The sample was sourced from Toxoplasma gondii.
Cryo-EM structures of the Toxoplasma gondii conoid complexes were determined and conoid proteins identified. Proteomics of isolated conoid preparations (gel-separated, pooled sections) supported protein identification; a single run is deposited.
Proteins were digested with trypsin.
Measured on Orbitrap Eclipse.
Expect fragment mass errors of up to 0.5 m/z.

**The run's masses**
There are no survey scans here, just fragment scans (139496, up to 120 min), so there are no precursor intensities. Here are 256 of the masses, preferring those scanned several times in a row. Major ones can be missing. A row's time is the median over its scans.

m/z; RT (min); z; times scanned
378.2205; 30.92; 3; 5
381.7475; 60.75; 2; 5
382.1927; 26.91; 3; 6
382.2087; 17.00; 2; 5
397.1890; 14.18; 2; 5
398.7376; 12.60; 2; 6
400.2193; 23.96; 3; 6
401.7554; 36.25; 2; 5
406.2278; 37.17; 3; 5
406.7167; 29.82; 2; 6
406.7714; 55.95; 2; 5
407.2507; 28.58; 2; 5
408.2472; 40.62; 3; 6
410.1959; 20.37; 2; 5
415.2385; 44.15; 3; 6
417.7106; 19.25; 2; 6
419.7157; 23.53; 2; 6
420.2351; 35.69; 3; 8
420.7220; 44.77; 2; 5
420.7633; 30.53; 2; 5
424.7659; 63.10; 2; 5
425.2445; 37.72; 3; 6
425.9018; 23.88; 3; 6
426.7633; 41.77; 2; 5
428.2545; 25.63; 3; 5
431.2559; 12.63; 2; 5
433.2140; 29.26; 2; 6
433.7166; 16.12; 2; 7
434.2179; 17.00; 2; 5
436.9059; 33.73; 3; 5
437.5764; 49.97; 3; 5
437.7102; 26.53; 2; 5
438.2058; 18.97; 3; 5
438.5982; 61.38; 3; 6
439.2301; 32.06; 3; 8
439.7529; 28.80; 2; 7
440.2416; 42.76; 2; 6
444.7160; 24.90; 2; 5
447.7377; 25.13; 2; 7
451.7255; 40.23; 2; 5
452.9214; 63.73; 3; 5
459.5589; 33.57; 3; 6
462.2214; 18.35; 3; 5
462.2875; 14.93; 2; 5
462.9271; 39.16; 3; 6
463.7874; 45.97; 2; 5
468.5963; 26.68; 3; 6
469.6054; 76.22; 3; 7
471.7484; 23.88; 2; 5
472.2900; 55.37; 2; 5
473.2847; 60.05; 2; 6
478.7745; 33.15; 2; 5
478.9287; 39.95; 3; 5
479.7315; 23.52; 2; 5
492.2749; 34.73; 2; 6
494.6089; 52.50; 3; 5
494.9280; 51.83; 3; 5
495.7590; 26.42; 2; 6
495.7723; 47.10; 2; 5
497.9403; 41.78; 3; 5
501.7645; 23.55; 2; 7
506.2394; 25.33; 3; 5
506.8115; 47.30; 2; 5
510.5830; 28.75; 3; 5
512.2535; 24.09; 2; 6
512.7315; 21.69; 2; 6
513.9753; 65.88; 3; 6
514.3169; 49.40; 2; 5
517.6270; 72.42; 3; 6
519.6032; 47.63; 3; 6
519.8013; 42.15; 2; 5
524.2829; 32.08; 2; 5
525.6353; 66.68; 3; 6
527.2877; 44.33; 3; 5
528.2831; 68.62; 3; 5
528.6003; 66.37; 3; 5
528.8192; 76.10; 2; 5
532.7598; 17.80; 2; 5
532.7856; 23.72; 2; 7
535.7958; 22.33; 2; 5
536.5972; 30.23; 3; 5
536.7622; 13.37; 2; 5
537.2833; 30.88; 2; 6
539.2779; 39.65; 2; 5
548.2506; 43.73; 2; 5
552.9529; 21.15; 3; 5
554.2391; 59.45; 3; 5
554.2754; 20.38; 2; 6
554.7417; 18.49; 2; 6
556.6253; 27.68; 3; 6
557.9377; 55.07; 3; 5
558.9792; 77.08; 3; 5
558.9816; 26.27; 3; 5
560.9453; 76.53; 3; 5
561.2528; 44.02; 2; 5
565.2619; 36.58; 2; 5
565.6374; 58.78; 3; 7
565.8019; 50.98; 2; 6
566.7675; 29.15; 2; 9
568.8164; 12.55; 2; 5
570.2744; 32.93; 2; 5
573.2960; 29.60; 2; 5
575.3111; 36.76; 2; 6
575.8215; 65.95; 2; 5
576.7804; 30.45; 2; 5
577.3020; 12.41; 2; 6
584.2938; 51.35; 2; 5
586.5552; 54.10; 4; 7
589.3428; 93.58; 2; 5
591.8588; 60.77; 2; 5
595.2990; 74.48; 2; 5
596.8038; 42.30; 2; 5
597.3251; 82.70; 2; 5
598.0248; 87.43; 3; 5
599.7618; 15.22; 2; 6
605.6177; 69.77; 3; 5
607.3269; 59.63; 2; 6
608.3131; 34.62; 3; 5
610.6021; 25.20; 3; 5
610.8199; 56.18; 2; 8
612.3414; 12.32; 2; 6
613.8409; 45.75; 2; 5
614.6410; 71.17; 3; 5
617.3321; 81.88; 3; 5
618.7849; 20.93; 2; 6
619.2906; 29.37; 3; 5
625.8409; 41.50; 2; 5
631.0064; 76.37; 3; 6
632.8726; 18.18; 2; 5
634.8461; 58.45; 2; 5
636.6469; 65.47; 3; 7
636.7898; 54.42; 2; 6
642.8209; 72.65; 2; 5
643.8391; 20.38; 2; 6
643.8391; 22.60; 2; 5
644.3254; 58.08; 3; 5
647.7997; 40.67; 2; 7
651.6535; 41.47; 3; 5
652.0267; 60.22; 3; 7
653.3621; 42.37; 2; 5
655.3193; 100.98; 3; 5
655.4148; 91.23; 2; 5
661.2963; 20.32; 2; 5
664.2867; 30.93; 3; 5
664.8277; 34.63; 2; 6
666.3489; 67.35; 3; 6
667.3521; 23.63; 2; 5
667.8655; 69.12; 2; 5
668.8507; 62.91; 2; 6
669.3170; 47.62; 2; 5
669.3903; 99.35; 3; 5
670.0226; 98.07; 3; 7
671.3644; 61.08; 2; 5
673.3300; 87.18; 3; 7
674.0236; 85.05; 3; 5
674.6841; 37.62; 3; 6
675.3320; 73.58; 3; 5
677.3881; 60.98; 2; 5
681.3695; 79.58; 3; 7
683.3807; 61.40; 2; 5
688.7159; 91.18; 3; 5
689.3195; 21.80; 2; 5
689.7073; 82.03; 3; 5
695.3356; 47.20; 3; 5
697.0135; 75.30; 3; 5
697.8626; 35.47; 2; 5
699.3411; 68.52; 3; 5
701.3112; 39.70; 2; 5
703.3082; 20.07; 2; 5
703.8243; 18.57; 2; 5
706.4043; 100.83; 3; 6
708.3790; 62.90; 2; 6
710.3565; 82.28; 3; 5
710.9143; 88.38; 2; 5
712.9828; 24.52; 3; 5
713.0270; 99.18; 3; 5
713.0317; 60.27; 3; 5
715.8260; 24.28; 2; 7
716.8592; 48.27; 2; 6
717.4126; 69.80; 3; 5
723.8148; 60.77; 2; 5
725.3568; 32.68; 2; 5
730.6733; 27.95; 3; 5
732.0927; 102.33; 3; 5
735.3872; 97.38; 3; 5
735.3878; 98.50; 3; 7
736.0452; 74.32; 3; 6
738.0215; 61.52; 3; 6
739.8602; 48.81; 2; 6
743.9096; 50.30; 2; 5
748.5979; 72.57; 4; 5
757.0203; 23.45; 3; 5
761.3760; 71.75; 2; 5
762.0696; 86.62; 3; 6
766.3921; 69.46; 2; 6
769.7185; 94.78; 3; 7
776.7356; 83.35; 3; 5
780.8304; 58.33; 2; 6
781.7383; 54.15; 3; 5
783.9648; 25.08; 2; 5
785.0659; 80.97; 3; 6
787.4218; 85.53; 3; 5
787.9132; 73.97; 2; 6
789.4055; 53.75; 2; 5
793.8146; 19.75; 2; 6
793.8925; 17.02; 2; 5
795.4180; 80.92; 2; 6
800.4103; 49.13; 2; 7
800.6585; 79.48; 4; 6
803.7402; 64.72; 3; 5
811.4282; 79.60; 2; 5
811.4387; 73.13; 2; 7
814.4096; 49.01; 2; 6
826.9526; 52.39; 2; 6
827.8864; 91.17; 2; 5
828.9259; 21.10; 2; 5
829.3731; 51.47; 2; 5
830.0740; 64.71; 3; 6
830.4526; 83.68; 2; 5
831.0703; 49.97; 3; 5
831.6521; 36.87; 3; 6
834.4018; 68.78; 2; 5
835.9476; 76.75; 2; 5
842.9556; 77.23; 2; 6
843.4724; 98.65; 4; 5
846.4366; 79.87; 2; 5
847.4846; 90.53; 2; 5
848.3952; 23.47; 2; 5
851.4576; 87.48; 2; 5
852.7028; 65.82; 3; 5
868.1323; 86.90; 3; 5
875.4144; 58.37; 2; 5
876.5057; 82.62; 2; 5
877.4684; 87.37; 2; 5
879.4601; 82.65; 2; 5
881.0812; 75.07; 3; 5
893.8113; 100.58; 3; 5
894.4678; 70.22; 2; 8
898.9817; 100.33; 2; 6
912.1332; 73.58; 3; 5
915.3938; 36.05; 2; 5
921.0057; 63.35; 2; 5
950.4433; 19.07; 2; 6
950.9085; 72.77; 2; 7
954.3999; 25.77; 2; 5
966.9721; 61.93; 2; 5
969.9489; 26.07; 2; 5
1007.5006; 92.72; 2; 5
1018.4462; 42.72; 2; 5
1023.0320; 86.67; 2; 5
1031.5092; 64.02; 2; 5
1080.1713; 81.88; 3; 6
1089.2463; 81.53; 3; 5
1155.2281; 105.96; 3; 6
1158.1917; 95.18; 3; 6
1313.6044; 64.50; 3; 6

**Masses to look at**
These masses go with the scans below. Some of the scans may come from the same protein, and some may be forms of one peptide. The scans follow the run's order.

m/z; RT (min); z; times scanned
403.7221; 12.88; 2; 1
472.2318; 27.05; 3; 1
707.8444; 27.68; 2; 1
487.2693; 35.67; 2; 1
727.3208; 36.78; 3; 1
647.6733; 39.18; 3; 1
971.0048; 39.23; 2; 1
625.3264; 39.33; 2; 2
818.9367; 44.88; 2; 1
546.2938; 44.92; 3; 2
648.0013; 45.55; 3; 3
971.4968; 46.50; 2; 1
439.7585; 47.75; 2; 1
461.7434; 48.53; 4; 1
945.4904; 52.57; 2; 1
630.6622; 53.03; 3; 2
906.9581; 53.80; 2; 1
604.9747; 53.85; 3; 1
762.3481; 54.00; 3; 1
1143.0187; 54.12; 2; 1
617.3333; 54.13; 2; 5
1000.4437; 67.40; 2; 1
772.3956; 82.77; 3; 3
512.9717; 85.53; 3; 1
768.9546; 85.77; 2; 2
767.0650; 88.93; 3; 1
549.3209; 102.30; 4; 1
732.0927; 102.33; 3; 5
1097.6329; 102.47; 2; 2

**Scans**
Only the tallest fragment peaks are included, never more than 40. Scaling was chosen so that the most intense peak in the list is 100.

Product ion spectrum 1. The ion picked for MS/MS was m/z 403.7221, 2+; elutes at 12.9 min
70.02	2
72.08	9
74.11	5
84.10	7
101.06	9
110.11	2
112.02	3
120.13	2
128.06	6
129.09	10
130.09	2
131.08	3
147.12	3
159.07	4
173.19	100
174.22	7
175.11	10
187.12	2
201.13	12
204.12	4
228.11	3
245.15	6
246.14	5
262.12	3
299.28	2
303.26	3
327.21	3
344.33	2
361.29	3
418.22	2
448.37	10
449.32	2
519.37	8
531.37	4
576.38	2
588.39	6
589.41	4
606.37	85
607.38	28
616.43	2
Leading candidate: TVSASVSR
Confidence: 95%
Protein: Uncharacterized protein (TGRH88_042650, A0A7J6K060)
Identified fragments:
173.19	a2
606.37	y6
607.38	y6 M+1
201.13	b2
448.37	y4
175.11	y1
72.08	immonium V
519.37	y5
588.39	y6-H2O
245.15	y2-NH3
74.11	a1
361.29	y3
262.12	y2
418.22	a5
449.32	y4 M+1

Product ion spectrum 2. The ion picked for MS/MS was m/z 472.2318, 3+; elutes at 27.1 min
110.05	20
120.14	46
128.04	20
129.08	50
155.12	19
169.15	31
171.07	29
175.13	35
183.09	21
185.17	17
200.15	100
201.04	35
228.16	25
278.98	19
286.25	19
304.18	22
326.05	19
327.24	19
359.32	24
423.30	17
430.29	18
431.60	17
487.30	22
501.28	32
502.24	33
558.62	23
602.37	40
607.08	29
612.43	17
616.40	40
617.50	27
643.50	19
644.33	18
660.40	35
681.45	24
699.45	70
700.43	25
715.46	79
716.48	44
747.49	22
Leading candidate: TDTSDPVPTAAPSR
Confidence: 99%
Protein: Uncharacterized protein (TGRH88_042650, A0A7J6K060)
Identified fragments:
699.45	y7
602.37	y6
175.13	y1
502.24	b5-H2O
501.28	y5
700.43	y7 M+1
359.32	y3
430.29	y4

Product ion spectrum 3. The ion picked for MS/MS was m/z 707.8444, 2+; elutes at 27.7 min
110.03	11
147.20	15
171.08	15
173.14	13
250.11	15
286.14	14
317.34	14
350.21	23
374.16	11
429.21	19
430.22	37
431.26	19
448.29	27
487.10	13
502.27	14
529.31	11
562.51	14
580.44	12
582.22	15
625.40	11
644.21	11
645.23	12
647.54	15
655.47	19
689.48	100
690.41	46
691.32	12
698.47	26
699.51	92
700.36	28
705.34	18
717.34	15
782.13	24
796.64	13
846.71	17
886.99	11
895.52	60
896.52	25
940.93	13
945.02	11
Leading candidate: TDTSDPVPTAAPSR
Confidence: 60%
Protein: Uncharacterized protein (TGRH88_042650, A0A7J6K060), if the peptide is right
Identified fragments:
895.52	y9
430.22	y4
448.29	y9^2
896.52	y9 M+1
350.21	y7^2
502.27	b5-H2O

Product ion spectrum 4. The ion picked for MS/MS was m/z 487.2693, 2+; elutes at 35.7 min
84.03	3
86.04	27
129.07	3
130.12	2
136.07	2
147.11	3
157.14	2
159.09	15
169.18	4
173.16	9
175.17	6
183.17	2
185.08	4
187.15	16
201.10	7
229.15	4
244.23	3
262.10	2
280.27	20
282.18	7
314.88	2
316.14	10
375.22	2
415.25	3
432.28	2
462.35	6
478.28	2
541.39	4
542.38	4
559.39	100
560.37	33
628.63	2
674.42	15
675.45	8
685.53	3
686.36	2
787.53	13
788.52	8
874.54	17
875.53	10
Leading candidate: VSLDPSISR
Confidence: 99%
Protein: Uncharacterized protein (TGRH88_042650, A0A7J6K060)
Identified fragments:
559.39	y5
560.37	y5 M+1
86.04	immonium L/I
280.27	y5^2
874.54	y8
187.15	b2
159.09	a2
674.42	y6
787.53	y7
875.53	y8 M+1
788.52	y7 M+1
675.45	y6 M+1
282.18	b3-H2O
175.17	y1
462.35	y4
169.18	b2-H2O
541.39	y5-H2O
244.23	y2-H2O
415.25	b4
157.14	y1-H2O
262.10	y2
375.22	y3

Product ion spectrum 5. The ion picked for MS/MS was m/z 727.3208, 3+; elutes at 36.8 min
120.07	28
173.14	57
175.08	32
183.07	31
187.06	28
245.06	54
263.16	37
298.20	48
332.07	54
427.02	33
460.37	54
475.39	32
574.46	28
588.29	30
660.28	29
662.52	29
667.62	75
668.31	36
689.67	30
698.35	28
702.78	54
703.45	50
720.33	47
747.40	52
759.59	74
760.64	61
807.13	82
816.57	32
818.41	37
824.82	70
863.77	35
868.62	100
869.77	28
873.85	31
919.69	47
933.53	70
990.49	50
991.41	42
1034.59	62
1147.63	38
Leading candidate: EADESEDAGELDSEDIATRK
Confidence: 99%
Protein: Uncharacterized protein (TGRH88_042650, A0A7J6K060)
Identified fragments:
868.62	y16^2
667.62	y12^2
824.82	y15^2
1034.59	y9
173.14	a2
702.78	y13^2
460.37	y8^2
990.49	y18^2
703.45	y6
298.20	b3-H2O
919.69	y8
1147.63	y10
475.39	y4
183.07	b2-H2O
588.29	y5
574.46	y10^2

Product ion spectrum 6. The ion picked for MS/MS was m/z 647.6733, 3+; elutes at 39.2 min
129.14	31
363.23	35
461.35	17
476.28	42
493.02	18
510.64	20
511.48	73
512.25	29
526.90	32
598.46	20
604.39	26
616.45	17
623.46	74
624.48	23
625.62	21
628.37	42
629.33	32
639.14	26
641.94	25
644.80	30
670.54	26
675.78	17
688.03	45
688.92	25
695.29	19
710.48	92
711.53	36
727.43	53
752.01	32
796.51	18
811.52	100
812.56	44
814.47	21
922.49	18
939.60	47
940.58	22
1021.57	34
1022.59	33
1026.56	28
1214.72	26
Leading candidate: KQLGNSVSTSQTSFLTSR
Confidence: 99%
Protein: Uncharacterized protein (TGRH88_042650, A0A7J6K060)
Identified fragments:
811.52	y7
710.48	y6
623.46	y5
727.43	b7
939.60	y8
812.56	y7 M+1
628.37	b6
476.28	y4
711.53	y6 M+1
363.23	y3
129.14	b2^2
1026.56	y9
1214.72	y11
641.94	precursor-H2O^3
624.48	y5 M+1
940.58	y8 M+1
814.47	b8
922.49	y8-NH3
493.02	b10-H2O^2
796.51	b8-H2O
616.45	b12^2

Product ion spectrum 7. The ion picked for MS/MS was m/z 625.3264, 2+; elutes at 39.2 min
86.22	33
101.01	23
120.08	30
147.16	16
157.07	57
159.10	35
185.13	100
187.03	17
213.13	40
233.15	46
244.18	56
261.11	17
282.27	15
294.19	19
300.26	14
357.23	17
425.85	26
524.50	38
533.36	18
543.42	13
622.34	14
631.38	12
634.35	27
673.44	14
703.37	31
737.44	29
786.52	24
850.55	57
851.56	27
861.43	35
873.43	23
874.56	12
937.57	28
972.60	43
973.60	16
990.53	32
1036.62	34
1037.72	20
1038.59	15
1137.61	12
Leading candidate: ALQSLDSLQM(+15.99)K
Confidence: 99%
Protein: Uncharacterized protein (TGRH88_042650, A0A7J6K060)
Identified fragments:
185.13	b2
157.07	a2
850.55	y7
86.22	immonium L/I
737.44	y6
937.57	y8
851.56	y7 M+1
425.85	y7^2
294.19	y2
533.36	y9^2
147.16	y1
622.34	y5

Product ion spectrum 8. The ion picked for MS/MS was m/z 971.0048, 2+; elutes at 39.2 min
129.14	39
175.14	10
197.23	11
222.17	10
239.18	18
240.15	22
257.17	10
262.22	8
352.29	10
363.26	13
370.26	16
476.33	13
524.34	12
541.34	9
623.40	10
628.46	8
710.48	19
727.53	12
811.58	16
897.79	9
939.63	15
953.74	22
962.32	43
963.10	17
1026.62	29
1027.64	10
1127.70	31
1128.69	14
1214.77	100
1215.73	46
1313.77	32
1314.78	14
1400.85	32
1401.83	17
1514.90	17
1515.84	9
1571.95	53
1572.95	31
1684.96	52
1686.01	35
The same neutral mass as scan 6, at another charge and at about the same time. Recurring here: scan 6's b7, y3, y4, y5, y7, y8, y9 and y11.
Leading candidate: KQLGNSVSTSQTSFLTSR
Confidence: 99%
Protein: Uncharacterized protein (TGRH88_042650, A0A7J6K060)
Identified fragments:
1214.77	y11
1571.95	y15
1684.96	y16
1215.73	y11 M+1
962.32	precursor-H2O^2
1686.01	y16 M+1
1313.77	y12
1400.85	y13
1127.70	y10
1572.95	y15 M+1
1026.62	y9
240.15	b2-NH3
710.48	y6 or b7-NH3
239.18	b2-H2O
1401.83	y13 M+1
1514.90	y14
811.58	y7
370.26	b3
939.63	y8
1314.78	y12 M+1
1128.69	y10 M+1
476.33	y4
363.26	y3
727.53	b7
524.34	b5-NH3
623.40	y5
352.29	b3-H2O
257.17	b2
175.14	y1
1027.64	y9 M+1
1515.84	y14 M+1
541.34	b5
628.46	b6
262.22	y2

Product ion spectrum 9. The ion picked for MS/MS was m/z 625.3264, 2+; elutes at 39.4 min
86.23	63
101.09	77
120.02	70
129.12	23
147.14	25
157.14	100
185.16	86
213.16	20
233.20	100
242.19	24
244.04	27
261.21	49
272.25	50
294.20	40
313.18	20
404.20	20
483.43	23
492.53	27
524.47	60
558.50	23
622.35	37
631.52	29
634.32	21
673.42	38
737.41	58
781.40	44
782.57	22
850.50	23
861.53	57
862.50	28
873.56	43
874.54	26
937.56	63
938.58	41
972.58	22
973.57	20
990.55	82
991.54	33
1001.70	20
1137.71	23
Same precursor as scan 7 and at about the same time. The peaks in common include scan 7's b2, y1, y2, y5, y6, y7 and y8.
Leading candidate: ALQSLDSLQM(+15.99)K
Confidence: 99%
Protein: Uncharacterized protein (TGRH88_042650, A0A7J6K060)
Identified fragments:
157.14	a2
185.16	b2
937.56	y8
86.23	immonium L/I
737.41	y6
938.58	y8 M+1
294.20	y2
622.35	y5
147.14	y1
850.50	y7
129.12	y1-H2O
404.20	y3-H2O
313.18	b3

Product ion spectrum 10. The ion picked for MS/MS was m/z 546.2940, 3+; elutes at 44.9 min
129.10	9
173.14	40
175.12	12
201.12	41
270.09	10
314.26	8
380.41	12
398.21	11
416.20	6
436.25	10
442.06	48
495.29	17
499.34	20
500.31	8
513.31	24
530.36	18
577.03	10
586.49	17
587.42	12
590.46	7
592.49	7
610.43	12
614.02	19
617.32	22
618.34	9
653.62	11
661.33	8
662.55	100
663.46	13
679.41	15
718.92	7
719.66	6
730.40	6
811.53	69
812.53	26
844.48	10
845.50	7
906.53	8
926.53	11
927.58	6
Leading candidate: SLLPGDKDPQSPLNR
Confidence: 99%
Protein: Uncharacterized protein (TGRH88_042650, A0A7J6K060)
Identified fragments:
662.55	y12^2
811.53	y7
442.06	y12^3
201.12	b2
173.14	a2
812.53	y7 M+1
499.34	y4
614.02	y11^2
586.49	y5
175.12	y1
653.62	y12-H2O^2
926.53	y8
314.26	b3
906.53	b9-NH3
500.31	y4 M+1
718.92	y13^2
927.58	y8 M+1

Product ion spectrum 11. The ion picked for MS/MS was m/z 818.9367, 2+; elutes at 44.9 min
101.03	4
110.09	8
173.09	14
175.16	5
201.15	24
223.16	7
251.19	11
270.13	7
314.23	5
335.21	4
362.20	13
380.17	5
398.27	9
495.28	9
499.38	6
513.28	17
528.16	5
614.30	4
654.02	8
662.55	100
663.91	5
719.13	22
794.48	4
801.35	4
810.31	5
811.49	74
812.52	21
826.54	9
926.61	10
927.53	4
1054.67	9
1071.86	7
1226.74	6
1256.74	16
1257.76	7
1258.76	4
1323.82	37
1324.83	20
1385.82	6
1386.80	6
Same neutral mass as scan 10, in a different charge state and at about the same time. Shared peaks include that scan's b2, b3, y1, y4, y7, y8, y12^2 and y13^2.
Leading candidate: SLLPGDKDPQSPLNR
Confidence: 99%
Protein: Uncharacterized protein (TGRH88_042650, A0A7J6K060)
Identified fragments:
662.55	y12^2
811.49	y7
1323.82	y12
201.15	b2
719.13	y13^2
812.52	y7 M+1
1324.83	y12 M+1
173.09	a2
926.61	y8
826.54	b8
1054.67	y9
499.38	y4
1226.74	y11
314.23	b3
175.16	y1
528.16	y9^2
927.53	y8 M+1
794.48	y7-NH3

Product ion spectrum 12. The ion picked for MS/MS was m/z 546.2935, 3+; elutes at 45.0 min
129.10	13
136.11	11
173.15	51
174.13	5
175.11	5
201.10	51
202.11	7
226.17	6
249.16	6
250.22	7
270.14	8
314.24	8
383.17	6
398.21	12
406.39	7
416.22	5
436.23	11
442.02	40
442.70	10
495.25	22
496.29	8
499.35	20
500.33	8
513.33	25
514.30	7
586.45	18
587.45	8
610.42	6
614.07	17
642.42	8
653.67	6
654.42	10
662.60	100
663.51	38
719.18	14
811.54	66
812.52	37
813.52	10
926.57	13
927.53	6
Same neutral mass as scan 11, at another charge and at about the same time. Shared peaks include that scan's b2, b3, y1, y4, y7, y8, y12^2 and y13^2.
Leading candidate: SLLPGDKDPQSPLNR
Confidence: 99%
Protein: Uncharacterized protein (TGRH88_042650, A0A7J6K060)
Identified fragments:
662.60	y12^2
811.54	y7
201.10	b2
173.15	a2
442.02	y12^3
812.52	y7 M+1
499.35	y4
586.45	y5
614.07	y11^2
719.18	y13^2
926.57	y8
500.33	y4 M+1
314.24	b3
587.45	y5 M+1
250.22	y4^2
406.39	y7^2
927.53	y8 M+1
175.11	y1

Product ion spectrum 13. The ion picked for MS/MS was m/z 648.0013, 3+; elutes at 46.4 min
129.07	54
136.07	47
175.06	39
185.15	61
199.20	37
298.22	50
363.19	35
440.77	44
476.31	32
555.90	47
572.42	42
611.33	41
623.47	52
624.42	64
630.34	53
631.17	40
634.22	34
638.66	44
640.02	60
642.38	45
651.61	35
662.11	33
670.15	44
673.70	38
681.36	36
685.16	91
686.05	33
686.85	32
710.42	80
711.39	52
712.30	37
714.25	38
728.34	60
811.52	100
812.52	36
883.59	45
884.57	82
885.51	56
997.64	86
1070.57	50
Compared with scan 6, the neutral mass is about 0.98 Da heavier. Shared peaks include that scan's y3, y4, y5, y6 and y7.
Leading candidate: KQLGN(+0.98)SVSTSQTSFLTSR
Confidence: 65%
Other contenders: KQ(+0.98)LGNSVSTSQTSFLTSR, probability 25%
The fragments leave the site open.
Protein: Uncharacterized protein (TGRH88_042650, A0A7J6K060)
Identified fragments (best match):
811.52	y7
884.57	b17^2
710.42	y6
728.34	b7
623.47	y5
642.38	precursor-H2O^3
175.06	y1
812.52	y7 M+1
363.19	y3
476.31	y4

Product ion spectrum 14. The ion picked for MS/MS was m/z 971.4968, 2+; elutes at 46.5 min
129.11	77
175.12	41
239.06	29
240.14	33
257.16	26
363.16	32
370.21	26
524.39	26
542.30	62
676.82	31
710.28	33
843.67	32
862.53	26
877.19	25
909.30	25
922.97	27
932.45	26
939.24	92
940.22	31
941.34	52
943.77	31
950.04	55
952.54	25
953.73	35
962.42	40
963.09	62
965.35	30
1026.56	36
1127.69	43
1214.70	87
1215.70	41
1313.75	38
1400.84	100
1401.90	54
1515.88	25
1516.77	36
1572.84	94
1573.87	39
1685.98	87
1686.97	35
Against scan 6, this peptide measures about 0.98 Da heavier. Recurring here: that scan's y3, y6, y9 and y11.
Leading candidate: KQLGN(+0.98)SVSTSQTSFLTSR
Confidence: 98%
Protein: Uncharacterized protein (TGRH88_042650, A0A7J6K060)
Identified fragments:
1400.84	y13
1572.84	y15
1685.98	y16
1214.70	y11
542.30	b5
1401.90	y13 M+1
1127.69	y10
175.12	y1
1215.70	y11 M+1
962.42	precursor-H2O^2
1573.87	y15 M+1
1313.75	y12
1026.56	y9
1686.97	y16 M+1
710.28	y6
240.14	b2-NH3
843.67	y16^2
363.16	y3
239.06	b2-H2O
257.16	b2
524.39	b5-H2O
370.21	b3
1515.88	y14

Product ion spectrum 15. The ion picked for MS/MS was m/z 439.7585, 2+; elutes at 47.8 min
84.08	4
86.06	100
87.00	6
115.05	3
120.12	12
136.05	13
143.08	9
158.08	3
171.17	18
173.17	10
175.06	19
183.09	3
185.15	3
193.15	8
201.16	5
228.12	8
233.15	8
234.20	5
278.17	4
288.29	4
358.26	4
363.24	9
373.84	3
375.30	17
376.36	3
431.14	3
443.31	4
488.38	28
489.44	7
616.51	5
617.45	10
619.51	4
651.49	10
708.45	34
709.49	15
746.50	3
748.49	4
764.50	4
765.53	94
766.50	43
Leading candidate: LGGYLSLR
Confidence: 99%
Protein: Uncharacterized protein (TGRH88_042650, A0A7J6K060)
Identified fragments:
765.53	y7
766.50	y7 M+1
708.45	y6
488.38	y4
175.06	y1
171.17	b2
375.30	y3
709.49	y6 M+1
136.05	immonium Y
651.49	y5
143.08	a2
363.24	a4
228.12	b3
489.44	y4 M+1
288.29	y2
748.49	y7-NH3
358.26	y3-NH3
376.36	y3 M+1
158.08	y1-NH3

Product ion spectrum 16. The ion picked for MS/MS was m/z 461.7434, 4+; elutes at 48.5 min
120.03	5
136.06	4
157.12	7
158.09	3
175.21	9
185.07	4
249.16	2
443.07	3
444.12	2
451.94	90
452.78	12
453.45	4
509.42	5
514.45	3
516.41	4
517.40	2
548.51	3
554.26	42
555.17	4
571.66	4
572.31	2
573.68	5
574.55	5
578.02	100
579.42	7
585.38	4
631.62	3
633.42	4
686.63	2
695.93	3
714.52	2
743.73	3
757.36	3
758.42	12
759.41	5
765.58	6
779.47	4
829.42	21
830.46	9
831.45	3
Leading candidate: LALREDEDLRESLER
Confidence: 99%
Protein: Uncharacterized protein (TGRH88_042650, A0A7J6K060)
Identified fragments:
578.02	y14^3
451.94	y7^2
554.26	y13^3
175.21	y1
509.42	y8^2
185.07	b2
633.42	y5
695.93	y11^2
631.62	y10^2
714.52	b12^2

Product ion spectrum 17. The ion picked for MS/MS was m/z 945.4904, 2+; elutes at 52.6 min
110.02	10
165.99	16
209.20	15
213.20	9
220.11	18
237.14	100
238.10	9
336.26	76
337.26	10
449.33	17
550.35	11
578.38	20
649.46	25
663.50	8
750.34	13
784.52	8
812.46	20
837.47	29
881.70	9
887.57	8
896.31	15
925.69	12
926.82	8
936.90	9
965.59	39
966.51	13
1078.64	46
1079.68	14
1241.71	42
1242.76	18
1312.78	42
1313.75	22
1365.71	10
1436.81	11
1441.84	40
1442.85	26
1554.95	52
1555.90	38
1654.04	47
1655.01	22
Leading candidate: VHVLEAYLQSSSASGVSR
Confidence: 99%
Protein: Uncharacterized protein (TGRH88_042650, A0A7J6K060)
Identified fragments:
237.14	b2
336.26	b3
1554.95	y15
1654.04	y16
1078.64	y11
1312.78	y13
1241.71	y12
1441.84	y14
965.59	y10
1555.90	y15 M+1
837.47	y9
1442.85	y14 M+1
649.46	b6
1655.01	y16 M+1
1313.75	y13 M+1
578.38	b5
812.46	b7
1242.76	y12 M+1
449.33	b4
896.31	y17^2
209.20	a2
1079.68	y11 M+1
966.51	y10 M+1
750.34	y8
925.69	b8
550.35	a5
110.02	immonium H
936.90	precursor-H2O^2
663.50	y7
784.52	a7
926.82	b8 M+1

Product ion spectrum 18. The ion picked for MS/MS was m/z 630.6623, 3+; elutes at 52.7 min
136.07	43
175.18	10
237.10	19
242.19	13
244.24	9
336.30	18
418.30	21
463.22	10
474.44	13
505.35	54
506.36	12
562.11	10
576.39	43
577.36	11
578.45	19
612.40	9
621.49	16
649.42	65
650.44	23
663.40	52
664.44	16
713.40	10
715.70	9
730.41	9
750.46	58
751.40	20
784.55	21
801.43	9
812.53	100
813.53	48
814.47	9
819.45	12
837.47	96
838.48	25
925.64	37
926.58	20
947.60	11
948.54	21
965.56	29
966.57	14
Same neutral mass as scan 17, at another charge and at about the same time. The peaks in common include scan 17's b5, b6, b7, b8, y7, y8, y9 and y10.
Leading candidate: VHVLEAYLQSSSASGVSR
Confidence: 99%
Protein: Uncharacterized protein (TGRH88_042650, A0A7J6K060)
Identified fragments:
812.53	b7
837.47	y9
649.42	b6
750.46	y8
505.35	y5
663.40	y7
813.53	b7 M+1
136.07	immonium Y
576.39	y6
925.64	b8
965.56	y10
838.48	y9 M+1
650.44	b6 M+1
784.55	a7
948.54	y10-NH3
418.30	y4
926.58	b8 M+1
751.40	y8 M+1
578.45	b5
237.10	b2
336.30	b3
621.49	y12^2 or a6
664.44	y7 M+1
966.57	y10 M+1
474.44	y10-H2O^2
506.36	y5 M+1
577.36	y6 M+1
175.18	y1
562.11	b10-H2O^2
612.40	y12-H2O^2
244.24	y2-H2O

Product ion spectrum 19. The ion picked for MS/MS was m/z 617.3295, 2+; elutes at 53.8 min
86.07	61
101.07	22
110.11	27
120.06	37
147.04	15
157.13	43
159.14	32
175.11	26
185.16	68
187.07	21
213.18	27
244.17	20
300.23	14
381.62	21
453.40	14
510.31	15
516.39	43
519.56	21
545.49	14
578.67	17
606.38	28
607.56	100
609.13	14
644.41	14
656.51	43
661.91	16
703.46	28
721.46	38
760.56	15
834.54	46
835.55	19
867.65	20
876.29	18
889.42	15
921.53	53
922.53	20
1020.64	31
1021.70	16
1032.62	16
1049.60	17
Compared with scan 7, this peptide measures about 15.99 Da lighter. Shared peaks include that scan's b2 and y1. Shifted by that mass: that scan's y5 to 606.38, y6 to 721.46, y7 to 834.54, y8 to 921.53.
Leading candidate: ALQSLDSLQMK
Confidence: 99%
Protein: Uncharacterized protein (TGRH88_042650, A0A7J6K060)
Identified fragments:
185.16	b2
86.07	immonium L/I
921.53	y8
834.54	y7
157.13	a2
721.46	y6
703.46	y6-H2O
606.38	y5
519.56	y4
922.53	y8 M+1
835.55	y7 M+1
1049.60	y9
1032.62	y9-NH3
147.04	y1

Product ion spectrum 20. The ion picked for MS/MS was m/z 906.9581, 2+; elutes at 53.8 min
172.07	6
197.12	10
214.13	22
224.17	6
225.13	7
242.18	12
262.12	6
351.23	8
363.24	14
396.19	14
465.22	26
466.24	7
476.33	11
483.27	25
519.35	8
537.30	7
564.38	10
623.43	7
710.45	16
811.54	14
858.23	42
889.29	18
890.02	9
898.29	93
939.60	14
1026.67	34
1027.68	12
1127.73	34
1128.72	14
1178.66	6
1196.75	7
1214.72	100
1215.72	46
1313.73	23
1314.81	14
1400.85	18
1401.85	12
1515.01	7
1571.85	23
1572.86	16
Relative to scan 8, the neutral mass is about 128.09 Da lighter. Shared peaks include scan 8's y8, y9, y10, y11, y12, y13, y14 and y15. Moved by the same mass: that scan's b3 to 242.18 (b2 here).
Leading candidate: QLGNSVSTSQTSFLTSR
Confidence: 99%
Protein: Uncharacterized protein (TGRH88_042650, A0A7J6K060)
Identified fragments:
1214.72	y11
898.29	precursor-H2O^2
1215.72	y11 M+1
1127.73	y10
1026.67	y9
483.27	b5-NH3
1313.73	y12
1571.85	y15
214.13	a2
1400.85	y13
710.45	y6
1572.86	y15 M+1
363.24	y3
811.54	y7
1128.72	y10 M+1
939.60	y8
396.19	b4-NH3
1314.81	y12 M+1
1027.68	y9 M+1
1401.85	y13 M+1
242.18	b2
476.33	y4
564.38	y10^2
623.43	y5
1196.75	y11-H2O
1515.01	y14
225.13	b2-NH3
262.12	y2
224.17	b2-H2O

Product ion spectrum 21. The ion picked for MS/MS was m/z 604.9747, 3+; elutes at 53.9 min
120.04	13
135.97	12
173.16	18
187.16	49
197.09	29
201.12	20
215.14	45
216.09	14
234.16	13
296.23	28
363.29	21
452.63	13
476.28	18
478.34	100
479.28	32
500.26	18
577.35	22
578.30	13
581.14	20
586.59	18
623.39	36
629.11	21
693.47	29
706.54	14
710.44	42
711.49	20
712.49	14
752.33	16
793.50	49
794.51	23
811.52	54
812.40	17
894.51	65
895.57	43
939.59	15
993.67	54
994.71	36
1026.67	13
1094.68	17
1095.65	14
The same neutral mass as scan 20, in a different charge state and at about the same time. Shared peaks include scan 20's y3, y4, y5, y6, y7, y8 and y9.
Leading candidate: QLGNSVSTSQTSFLTSR
Confidence: 99%
Protein: Uncharacterized protein (TGRH88_042650, A0A7J6K060)
Identified fragments:
811.52	y7
793.50	y7-H2O
710.44	y6
623.39	y5
693.47	y6-NH3
794.51	y7-H2O M+1
363.29	y3
711.49	y6 M+1
500.26	b5
476.28	y4
812.40	y7 M+1
939.59	y8
120.04	immonium F
1026.67	y9

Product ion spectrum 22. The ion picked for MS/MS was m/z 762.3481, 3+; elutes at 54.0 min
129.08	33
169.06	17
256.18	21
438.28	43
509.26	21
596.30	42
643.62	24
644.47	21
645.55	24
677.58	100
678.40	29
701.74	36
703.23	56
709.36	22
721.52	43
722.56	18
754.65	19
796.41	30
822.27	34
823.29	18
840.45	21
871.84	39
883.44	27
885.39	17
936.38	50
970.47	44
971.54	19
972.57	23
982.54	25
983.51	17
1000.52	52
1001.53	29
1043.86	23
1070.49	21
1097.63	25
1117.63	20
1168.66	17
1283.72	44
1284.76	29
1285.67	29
Leading candidate: ERDAC(+57.02)APLSPAFSSSLSSC(+57.02)SR
Confidence: 99%
Protein: Uncharacterized protein (TGRH88_042650, A0A7J6K060)
Identified fragments:
703.23	b6
1000.52	b9 or y19^2
970.47	y9
596.30	y5
701.74	b13^2
796.41	y7
883.44	y8
1097.63	b10
982.54	b9-H2O
643.62	y12^2
972.57	a9
709.36	y6
509.26	y4
1117.63	y10
971.54	y9 M+1
885.39	a8
1168.66	b11

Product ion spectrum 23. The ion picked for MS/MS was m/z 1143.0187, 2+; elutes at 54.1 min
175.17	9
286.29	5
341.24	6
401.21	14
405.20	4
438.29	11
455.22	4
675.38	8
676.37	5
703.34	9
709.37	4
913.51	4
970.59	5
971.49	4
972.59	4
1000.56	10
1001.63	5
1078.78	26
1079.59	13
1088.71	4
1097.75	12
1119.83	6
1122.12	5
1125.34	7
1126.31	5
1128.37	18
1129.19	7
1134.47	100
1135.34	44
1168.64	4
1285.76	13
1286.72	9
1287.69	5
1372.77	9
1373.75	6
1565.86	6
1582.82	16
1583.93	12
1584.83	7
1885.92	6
The same neutral mass as scan 22, in a different charge state and at about the same time. Recurring here: scan 22's b6, b10, b11, y6 and y9.
Leading candidate: ERDAC(+57.02)APLSPAFSSSLSSC(+57.02)SR
Confidence: 99%
Protein: Uncharacterized protein (TGRH88_042650, A0A7J6K060)
Identified fragments:
1134.47	precursor-H2O^2
1078.78	y20^2
1582.82	y15
401.21	b3
1285.76	y12
1583.93	y15 M+1
1097.75	b10
1000.56	b9
1286.72	y12 M+1
703.34	b6
1372.77	y13
175.17	y1
675.38	a6
1373.75	y13 M+1
1565.86	y15-NH3
1001.63	b9 M+1
286.29	b2
970.59	y9
405.20	y3-NH3
972.59	a9
913.51	b8
709.37	y6
455.22	b4-NH3
1168.64	b11

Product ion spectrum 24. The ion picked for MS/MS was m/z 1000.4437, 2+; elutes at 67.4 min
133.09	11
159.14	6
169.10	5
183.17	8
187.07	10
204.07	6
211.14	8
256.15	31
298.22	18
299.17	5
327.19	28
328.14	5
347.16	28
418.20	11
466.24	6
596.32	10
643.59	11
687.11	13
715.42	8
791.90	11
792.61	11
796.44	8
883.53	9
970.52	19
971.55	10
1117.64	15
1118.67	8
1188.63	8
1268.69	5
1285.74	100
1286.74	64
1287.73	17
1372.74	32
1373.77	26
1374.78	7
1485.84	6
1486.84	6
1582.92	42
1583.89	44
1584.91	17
Compared with scan 22, the neutral mass is about 285.15 Da lighter. Recurring here: that scan's y5, y7, y9 and y12^2. Moved by the same mass: that scan's b6 to 418.20 (b4 here).
Leading candidate: DAC(+57.02)APLSPAFSSSLSSC(+57.02)SR
Confidence: 99%
Protein: Uncharacterized protein (TGRH88_042650, A0A7J6K060)
Identified fragments:
1285.74	y12
1286.74	y12 M+1
1583.89	y15 M+1
1582.92	y15
1372.74	y13
347.16	b3
1373.77	y13 M+1
970.52	y9
1117.64	y10 or b11
687.11	y13^2
643.59	y12^2
791.90	y15^2
418.20	b4
187.07	b2
596.32	y5
971.55	y9 M+1
883.53	y8 or b9
796.44	y7
1188.63	y11
715.42	b7
1486.84	y14 M+1
159.14	a2
1485.84	y14
1268.69	y12-NH3
169.10	b2-H2O

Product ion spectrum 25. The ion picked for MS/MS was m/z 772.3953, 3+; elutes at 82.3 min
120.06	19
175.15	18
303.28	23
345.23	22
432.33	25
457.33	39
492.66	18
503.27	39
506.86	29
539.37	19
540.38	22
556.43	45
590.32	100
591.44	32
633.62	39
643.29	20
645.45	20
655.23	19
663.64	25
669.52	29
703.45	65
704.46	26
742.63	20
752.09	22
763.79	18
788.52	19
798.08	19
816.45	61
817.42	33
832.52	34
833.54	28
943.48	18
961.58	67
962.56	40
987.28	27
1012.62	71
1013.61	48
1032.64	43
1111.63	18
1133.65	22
Leading candidate: TLHFM(+15.99)GLPVVATAEELSAEQR
Confidence: 99%
Protein: Uncharacterized protein (TGRH88_042650, A0A7J6K060)
Identified fragments:
590.32	y5
1012.62	b9
961.58	y8
703.45	y6 or b6
816.45	b7
1013.61	b9 M+1
556.43	b10^2
1032.64	y9
962.56	y8 M+1
503.27	y4
457.33	b8^2
633.62	b12-H2O^2
832.52	y7
817.42	b7 M+1
591.44	y5 M+1
506.86	b9^2
432.33	y3
303.28	y2
1133.65	y10
742.63	b14^2
798.08	b15-H2O^2 or y15-H2O^2
120.06	immonium F
788.52	a7
943.48	y8-H2O
1111.63	b10
175.15	y1

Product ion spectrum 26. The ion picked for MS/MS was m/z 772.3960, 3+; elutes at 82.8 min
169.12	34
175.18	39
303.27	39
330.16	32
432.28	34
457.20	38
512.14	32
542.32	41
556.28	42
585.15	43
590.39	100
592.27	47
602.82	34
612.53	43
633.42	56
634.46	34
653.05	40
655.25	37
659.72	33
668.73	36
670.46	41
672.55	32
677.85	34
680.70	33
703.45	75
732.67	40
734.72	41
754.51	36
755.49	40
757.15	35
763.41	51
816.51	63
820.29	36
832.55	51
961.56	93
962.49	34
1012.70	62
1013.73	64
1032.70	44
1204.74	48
The same precursor as scan 25 and at about the same time. The peaks in common include that scan's b10^2, y1, y2, y3, y5, y7, y8 and y9.
Leading candidate: TLHFM(+15.99)GLPVVATAEELSAEQR
Confidence: 99%
Protein: Uncharacterized protein (TGRH88_042650, A0A7J6K060)
Identified fragments:
590.39	y5
961.56	y8
703.45	y6 or b6
816.51	b7
1012.70	b9
832.55	y7
1204.74	y11
592.27	b11^2
1032.70	y9
556.28	b10^2
175.18	y1
303.27	y2
677.85	b13^2
962.49	y8 M+1
432.28	y3
602.82	y11^2

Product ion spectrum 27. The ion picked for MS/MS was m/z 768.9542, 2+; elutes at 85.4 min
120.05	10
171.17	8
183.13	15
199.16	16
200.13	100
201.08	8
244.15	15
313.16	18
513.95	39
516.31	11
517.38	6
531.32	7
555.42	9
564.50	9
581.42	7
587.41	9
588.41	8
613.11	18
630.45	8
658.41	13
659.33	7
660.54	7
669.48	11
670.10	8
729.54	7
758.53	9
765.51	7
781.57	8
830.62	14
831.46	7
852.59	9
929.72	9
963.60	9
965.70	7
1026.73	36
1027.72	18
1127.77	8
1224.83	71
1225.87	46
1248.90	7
Leading candidate: AQLPTPVSLVSSLPK
Confidence: 99%
Protein: Uncharacterized protein (TGRH88_042650, A0A7J6K060)
Identified fragments:
200.13	b2
1224.83	y12
1225.87	y12 M+1
513.95	y10^2
1026.73	y10
313.16	b3
613.11	y12^2
1027.72	y10 M+1
183.13	b2-NH3
244.15	y2
830.62	y8
669.48	y13^2
564.50	y11^2
929.72	y9
555.42	y11-H2O^2
1127.77	y11
630.45	y6
831.46	y8 M+1
660.54	y13-H2O^2
531.32	y5

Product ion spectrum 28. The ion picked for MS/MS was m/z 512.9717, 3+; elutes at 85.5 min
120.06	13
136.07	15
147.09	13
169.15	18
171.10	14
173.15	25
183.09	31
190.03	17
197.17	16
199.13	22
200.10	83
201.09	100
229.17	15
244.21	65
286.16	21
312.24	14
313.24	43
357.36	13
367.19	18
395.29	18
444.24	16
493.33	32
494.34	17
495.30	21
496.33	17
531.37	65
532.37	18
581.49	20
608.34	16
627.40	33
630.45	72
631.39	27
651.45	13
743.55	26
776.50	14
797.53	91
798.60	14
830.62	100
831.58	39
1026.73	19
Same neutral mass as scan 27, at another charge and at about the same time. Shared peaks include scan 27's b2, b3, y2, y5, y6, y8 and y10.
Leading candidate: AQLPTPVSLVSSLPK
Confidence: 99%
Protein: Uncharacterized protein (TGRH88_042650, A0A7J6K060)
Identified fragments:
830.62	y8
200.10	b2
630.45	y6
531.37	y5
244.21	y2
313.24	b3
831.58	y8 M+1
493.33	b5-H2O
183.09	b2-NH3
631.39	y6 M+1
743.55	y7
1026.73	y10
532.37	y5 M+1
608.34	b6
444.24	y4
776.50	b8-H2O
357.36	y3
147.09	y1

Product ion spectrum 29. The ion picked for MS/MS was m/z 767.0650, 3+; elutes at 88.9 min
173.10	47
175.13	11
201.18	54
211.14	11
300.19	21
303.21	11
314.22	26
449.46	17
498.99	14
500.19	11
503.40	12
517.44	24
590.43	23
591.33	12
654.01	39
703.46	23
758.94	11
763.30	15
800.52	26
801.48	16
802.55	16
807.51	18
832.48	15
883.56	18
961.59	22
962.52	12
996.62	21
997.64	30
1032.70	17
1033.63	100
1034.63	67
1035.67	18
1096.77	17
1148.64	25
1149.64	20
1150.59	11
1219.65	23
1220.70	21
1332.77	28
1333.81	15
Compared with scan 25, this peptide measures about 15.99 Da lighter. The peaks in common include that scan's y1, y2, y4, y5, y7, y8 and y9. Moved by the same mass, divided by the ion's charge: scan 25's b7 to 800.52, b8^2 to 449.46, b9 to 996.62, b9^2 to 498.99.
Leading candidate: TLHFMGLPVVATAEELSAEQR
Confidence: 99%
Protein: Uncharacterized protein (TGRH88_042650, A0A7J6K060)
Identified fragments:
800.52	b7
590.43	y5
703.46	y6
961.59	y8
996.62	b9
1032.70	y9
449.46	b8^2
801.48	b7 M+1
832.48	y7
498.99	b9^2
962.52	y8 M+1
591.33	y5 M+1
503.40	y4
303.21	y2
175.13	y1

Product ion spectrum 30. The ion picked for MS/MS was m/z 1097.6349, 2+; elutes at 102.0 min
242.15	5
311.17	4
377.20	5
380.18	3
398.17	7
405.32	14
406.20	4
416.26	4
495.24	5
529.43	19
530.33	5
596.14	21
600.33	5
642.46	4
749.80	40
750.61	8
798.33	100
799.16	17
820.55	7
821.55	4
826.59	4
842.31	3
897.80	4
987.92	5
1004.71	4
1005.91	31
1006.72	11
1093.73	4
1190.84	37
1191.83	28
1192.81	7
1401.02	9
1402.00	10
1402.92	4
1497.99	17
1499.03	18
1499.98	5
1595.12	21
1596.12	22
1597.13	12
Leading candidate: ALPGSSSPPPLPPVAALLPGSLR
Confidence: 90%
Protein: Uncharacterized protein (TGRH88_042650, A0A7J6K060)
Identified fragments:
798.33	y16^2
749.80	y15^2
1190.84	y12
1005.91	y21^2
1191.83	y12 M+1
1596.12	y16 M+1
1595.12	y16
596.14	y12^2
529.43	y5
1499.03	y15 M+1
1497.99	y15
1402.00	y14 M+1
1401.02	y14
530.33	y5 M+1
495.24	b6-H2O
600.33	b7
1093.73	y11
897.80	y9
1004.71	b11
826.59	y8
642.46	y6
311.17	a4

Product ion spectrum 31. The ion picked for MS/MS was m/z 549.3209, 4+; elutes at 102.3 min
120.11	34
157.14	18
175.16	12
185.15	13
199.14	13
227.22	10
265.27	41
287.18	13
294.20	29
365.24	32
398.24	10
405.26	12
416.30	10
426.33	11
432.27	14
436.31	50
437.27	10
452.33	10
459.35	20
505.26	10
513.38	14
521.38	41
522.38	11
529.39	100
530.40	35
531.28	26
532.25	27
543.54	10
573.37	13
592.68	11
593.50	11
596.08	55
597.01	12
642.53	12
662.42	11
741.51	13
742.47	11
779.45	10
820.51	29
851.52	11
The same neutral mass as scan 30, at another charge and at about the same time. Recurring here: that scan's y5, y6 and y12^2.
Leading candidate: ALPGSSSPPPLPPVAALLPGSLR
Confidence: 90%
Protein: Uncharacterized protein (TGRH88_042650, A0A7J6K060)
Identified fragments:
529.39	y5
596.08	y12^2
265.27	y5^2
530.40	y5 M+1
157.14	a2 or y1-H2O
432.27	y4
513.38	b6
185.15	b2
642.53	y6
175.16	y1
426.33	b5

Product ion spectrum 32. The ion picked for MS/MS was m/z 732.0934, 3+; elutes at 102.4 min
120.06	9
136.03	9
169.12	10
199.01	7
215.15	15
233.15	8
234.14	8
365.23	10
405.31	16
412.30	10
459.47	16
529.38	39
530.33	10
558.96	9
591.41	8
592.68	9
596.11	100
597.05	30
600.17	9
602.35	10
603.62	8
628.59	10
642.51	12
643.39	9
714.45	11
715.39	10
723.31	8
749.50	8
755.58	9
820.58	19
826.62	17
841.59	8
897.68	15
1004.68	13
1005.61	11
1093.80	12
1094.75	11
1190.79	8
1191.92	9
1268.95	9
Same neutral mass as scan 30, at another charge and at about the same time. Shared peaks include scan 30's y5, y6, y8, y9, y11, y12, y12^2 and y15^2.
Leading candidate: ALPGSSSPPPLPPVAALLPGSLR
Confidence: 99%
Protein: Uncharacterized protein (TGRH88_042650, A0A7J6K060)
Identified fragments:
596.11	y12^2
529.38	y5
826.62	y8
897.68	y9
1004.68	b11
642.51	y6
1093.80	y11
530.33	y5 M+1
600.17	b13^2
755.58	y7
841.59	y17^2
749.50	y15^2
1190.79	y12

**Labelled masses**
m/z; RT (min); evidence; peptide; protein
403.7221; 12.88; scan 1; TVSASVSR; Uncharacterized protein (A0A7J6K060)
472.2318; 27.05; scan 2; TDTSDPVPTAAPSR; Uncharacterized protein (A0A7J6K060)
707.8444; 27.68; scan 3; TDTSDPVPTAAPSR (uncertain); Uncharacterized protein (A0A7J6K060), if the peptide is right
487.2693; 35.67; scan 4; VSLDPSISR; Uncharacterized protein (A0A7J6K060)
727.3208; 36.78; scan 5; EADESEDAGELDSEDIATRK; Uncharacterized protein (A0A7J6K060)
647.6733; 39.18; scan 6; KQLGNSVSTSQTSFLTSR; Uncharacterized protein (A0A7J6K060)
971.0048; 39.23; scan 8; KQLGNSVSTSQTSFLTSR; Uncharacterized protein (A0A7J6K060)
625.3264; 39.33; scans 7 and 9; ALQSLDSLQM(+15.99)K; Uncharacterized protein (A0A7J6K060)
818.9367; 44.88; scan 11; SLLPGDKDPQSPLNR; Uncharacterized protein (A0A7J6K060)
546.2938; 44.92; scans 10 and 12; SLLPGDKDPQSPLNR; Uncharacterized protein (A0A7J6K060)
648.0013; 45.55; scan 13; KQLGN(+0.98)SVSTSQTSFLTSR (site uncertain); Uncharacterized protein (A0A7J6K060)
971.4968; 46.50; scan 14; KQLGN(+0.98)SVSTSQTSFLTSR; Uncharacterized protein (A0A7J6K060)
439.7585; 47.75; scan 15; LGGYLSLR; Uncharacterized protein (A0A7J6K060)
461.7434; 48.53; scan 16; LALREDEDLRESLER; Uncharacterized protein (A0A7J6K060)
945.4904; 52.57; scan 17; VHVLEAYLQSSSASGVSR; Uncharacterized protein (A0A7J6K060)
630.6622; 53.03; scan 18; VHVLEAYLQSSSASGVSR; Uncharacterized protein (A0A7J6K060)
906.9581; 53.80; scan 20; QLGNSVSTSQTSFLTSR; Uncharacterized protein (A0A7J6K060)
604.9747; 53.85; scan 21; QLGNSVSTSQTSFLTSR; Uncharacterized protein (A0A7J6K060)
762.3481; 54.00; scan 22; ERDAC(+57.02)APLSPAFSSSLSSC(+57.02)SR; Uncharacterized protein (A0A7J6K060)
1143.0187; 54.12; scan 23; ERDAC(+57.02)APLSPAFSSSLSSC(+57.02)SR; Uncharacterized protein (A0A7J6K060)
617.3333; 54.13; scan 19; ALQSLDSLQMK; Uncharacterized protein (A0A7J6K060)
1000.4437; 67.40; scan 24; DAC(+57.02)APLSPAFSSSLSSC(+57.02)SR; Uncharacterized protein (A0A7J6K060)
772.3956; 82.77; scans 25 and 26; TLHFM(+15.99)GLPVVATAEELSAEQR; Uncharacterized protein (A0A7J6K060)
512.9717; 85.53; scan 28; AQLPTPVSLVSSLPK; Uncharacterized protein (A0A7J6K060)
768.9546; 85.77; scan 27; AQLPTPVSLVSSLPK; Uncharacterized protein (A0A7J6K060)
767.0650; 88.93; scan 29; TLHFMGLPVVATAEELSAEQR; Uncharacterized protein (A0A7J6K060)
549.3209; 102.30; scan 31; ALPGSSSPPPLPPVAALLPGSLR; Uncharacterized protein (A0A7J6K060)
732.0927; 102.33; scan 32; ALPGSSSPPPLPPVAALLPGSLR; Uncharacterized protein (A0A7J6K060)
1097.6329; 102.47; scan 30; ALPGSSSPPPLPPVAALLPGSLR; Uncharacterized protein (A0A7J6K060)

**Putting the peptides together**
- Scans 1, 2, 4, 5, 6, 7, 8, 9, 10, 11, 12, 13, 14, 15, 16, 17, 18, 19, 20, 21, 22, 23, 24, 25, 26, 27, 28, 29, 30, 31 and 32: 16 peptides of Uncharacterized protein (TGRH88_042650, A0A7J6K060). These scans cover residues 989-1042, 1045-1052, 1054-1084, 1131-1182, 1197-1217, 1224-1231 and 1244-1285 of its 2034 residues. Scan 3 may belong here too.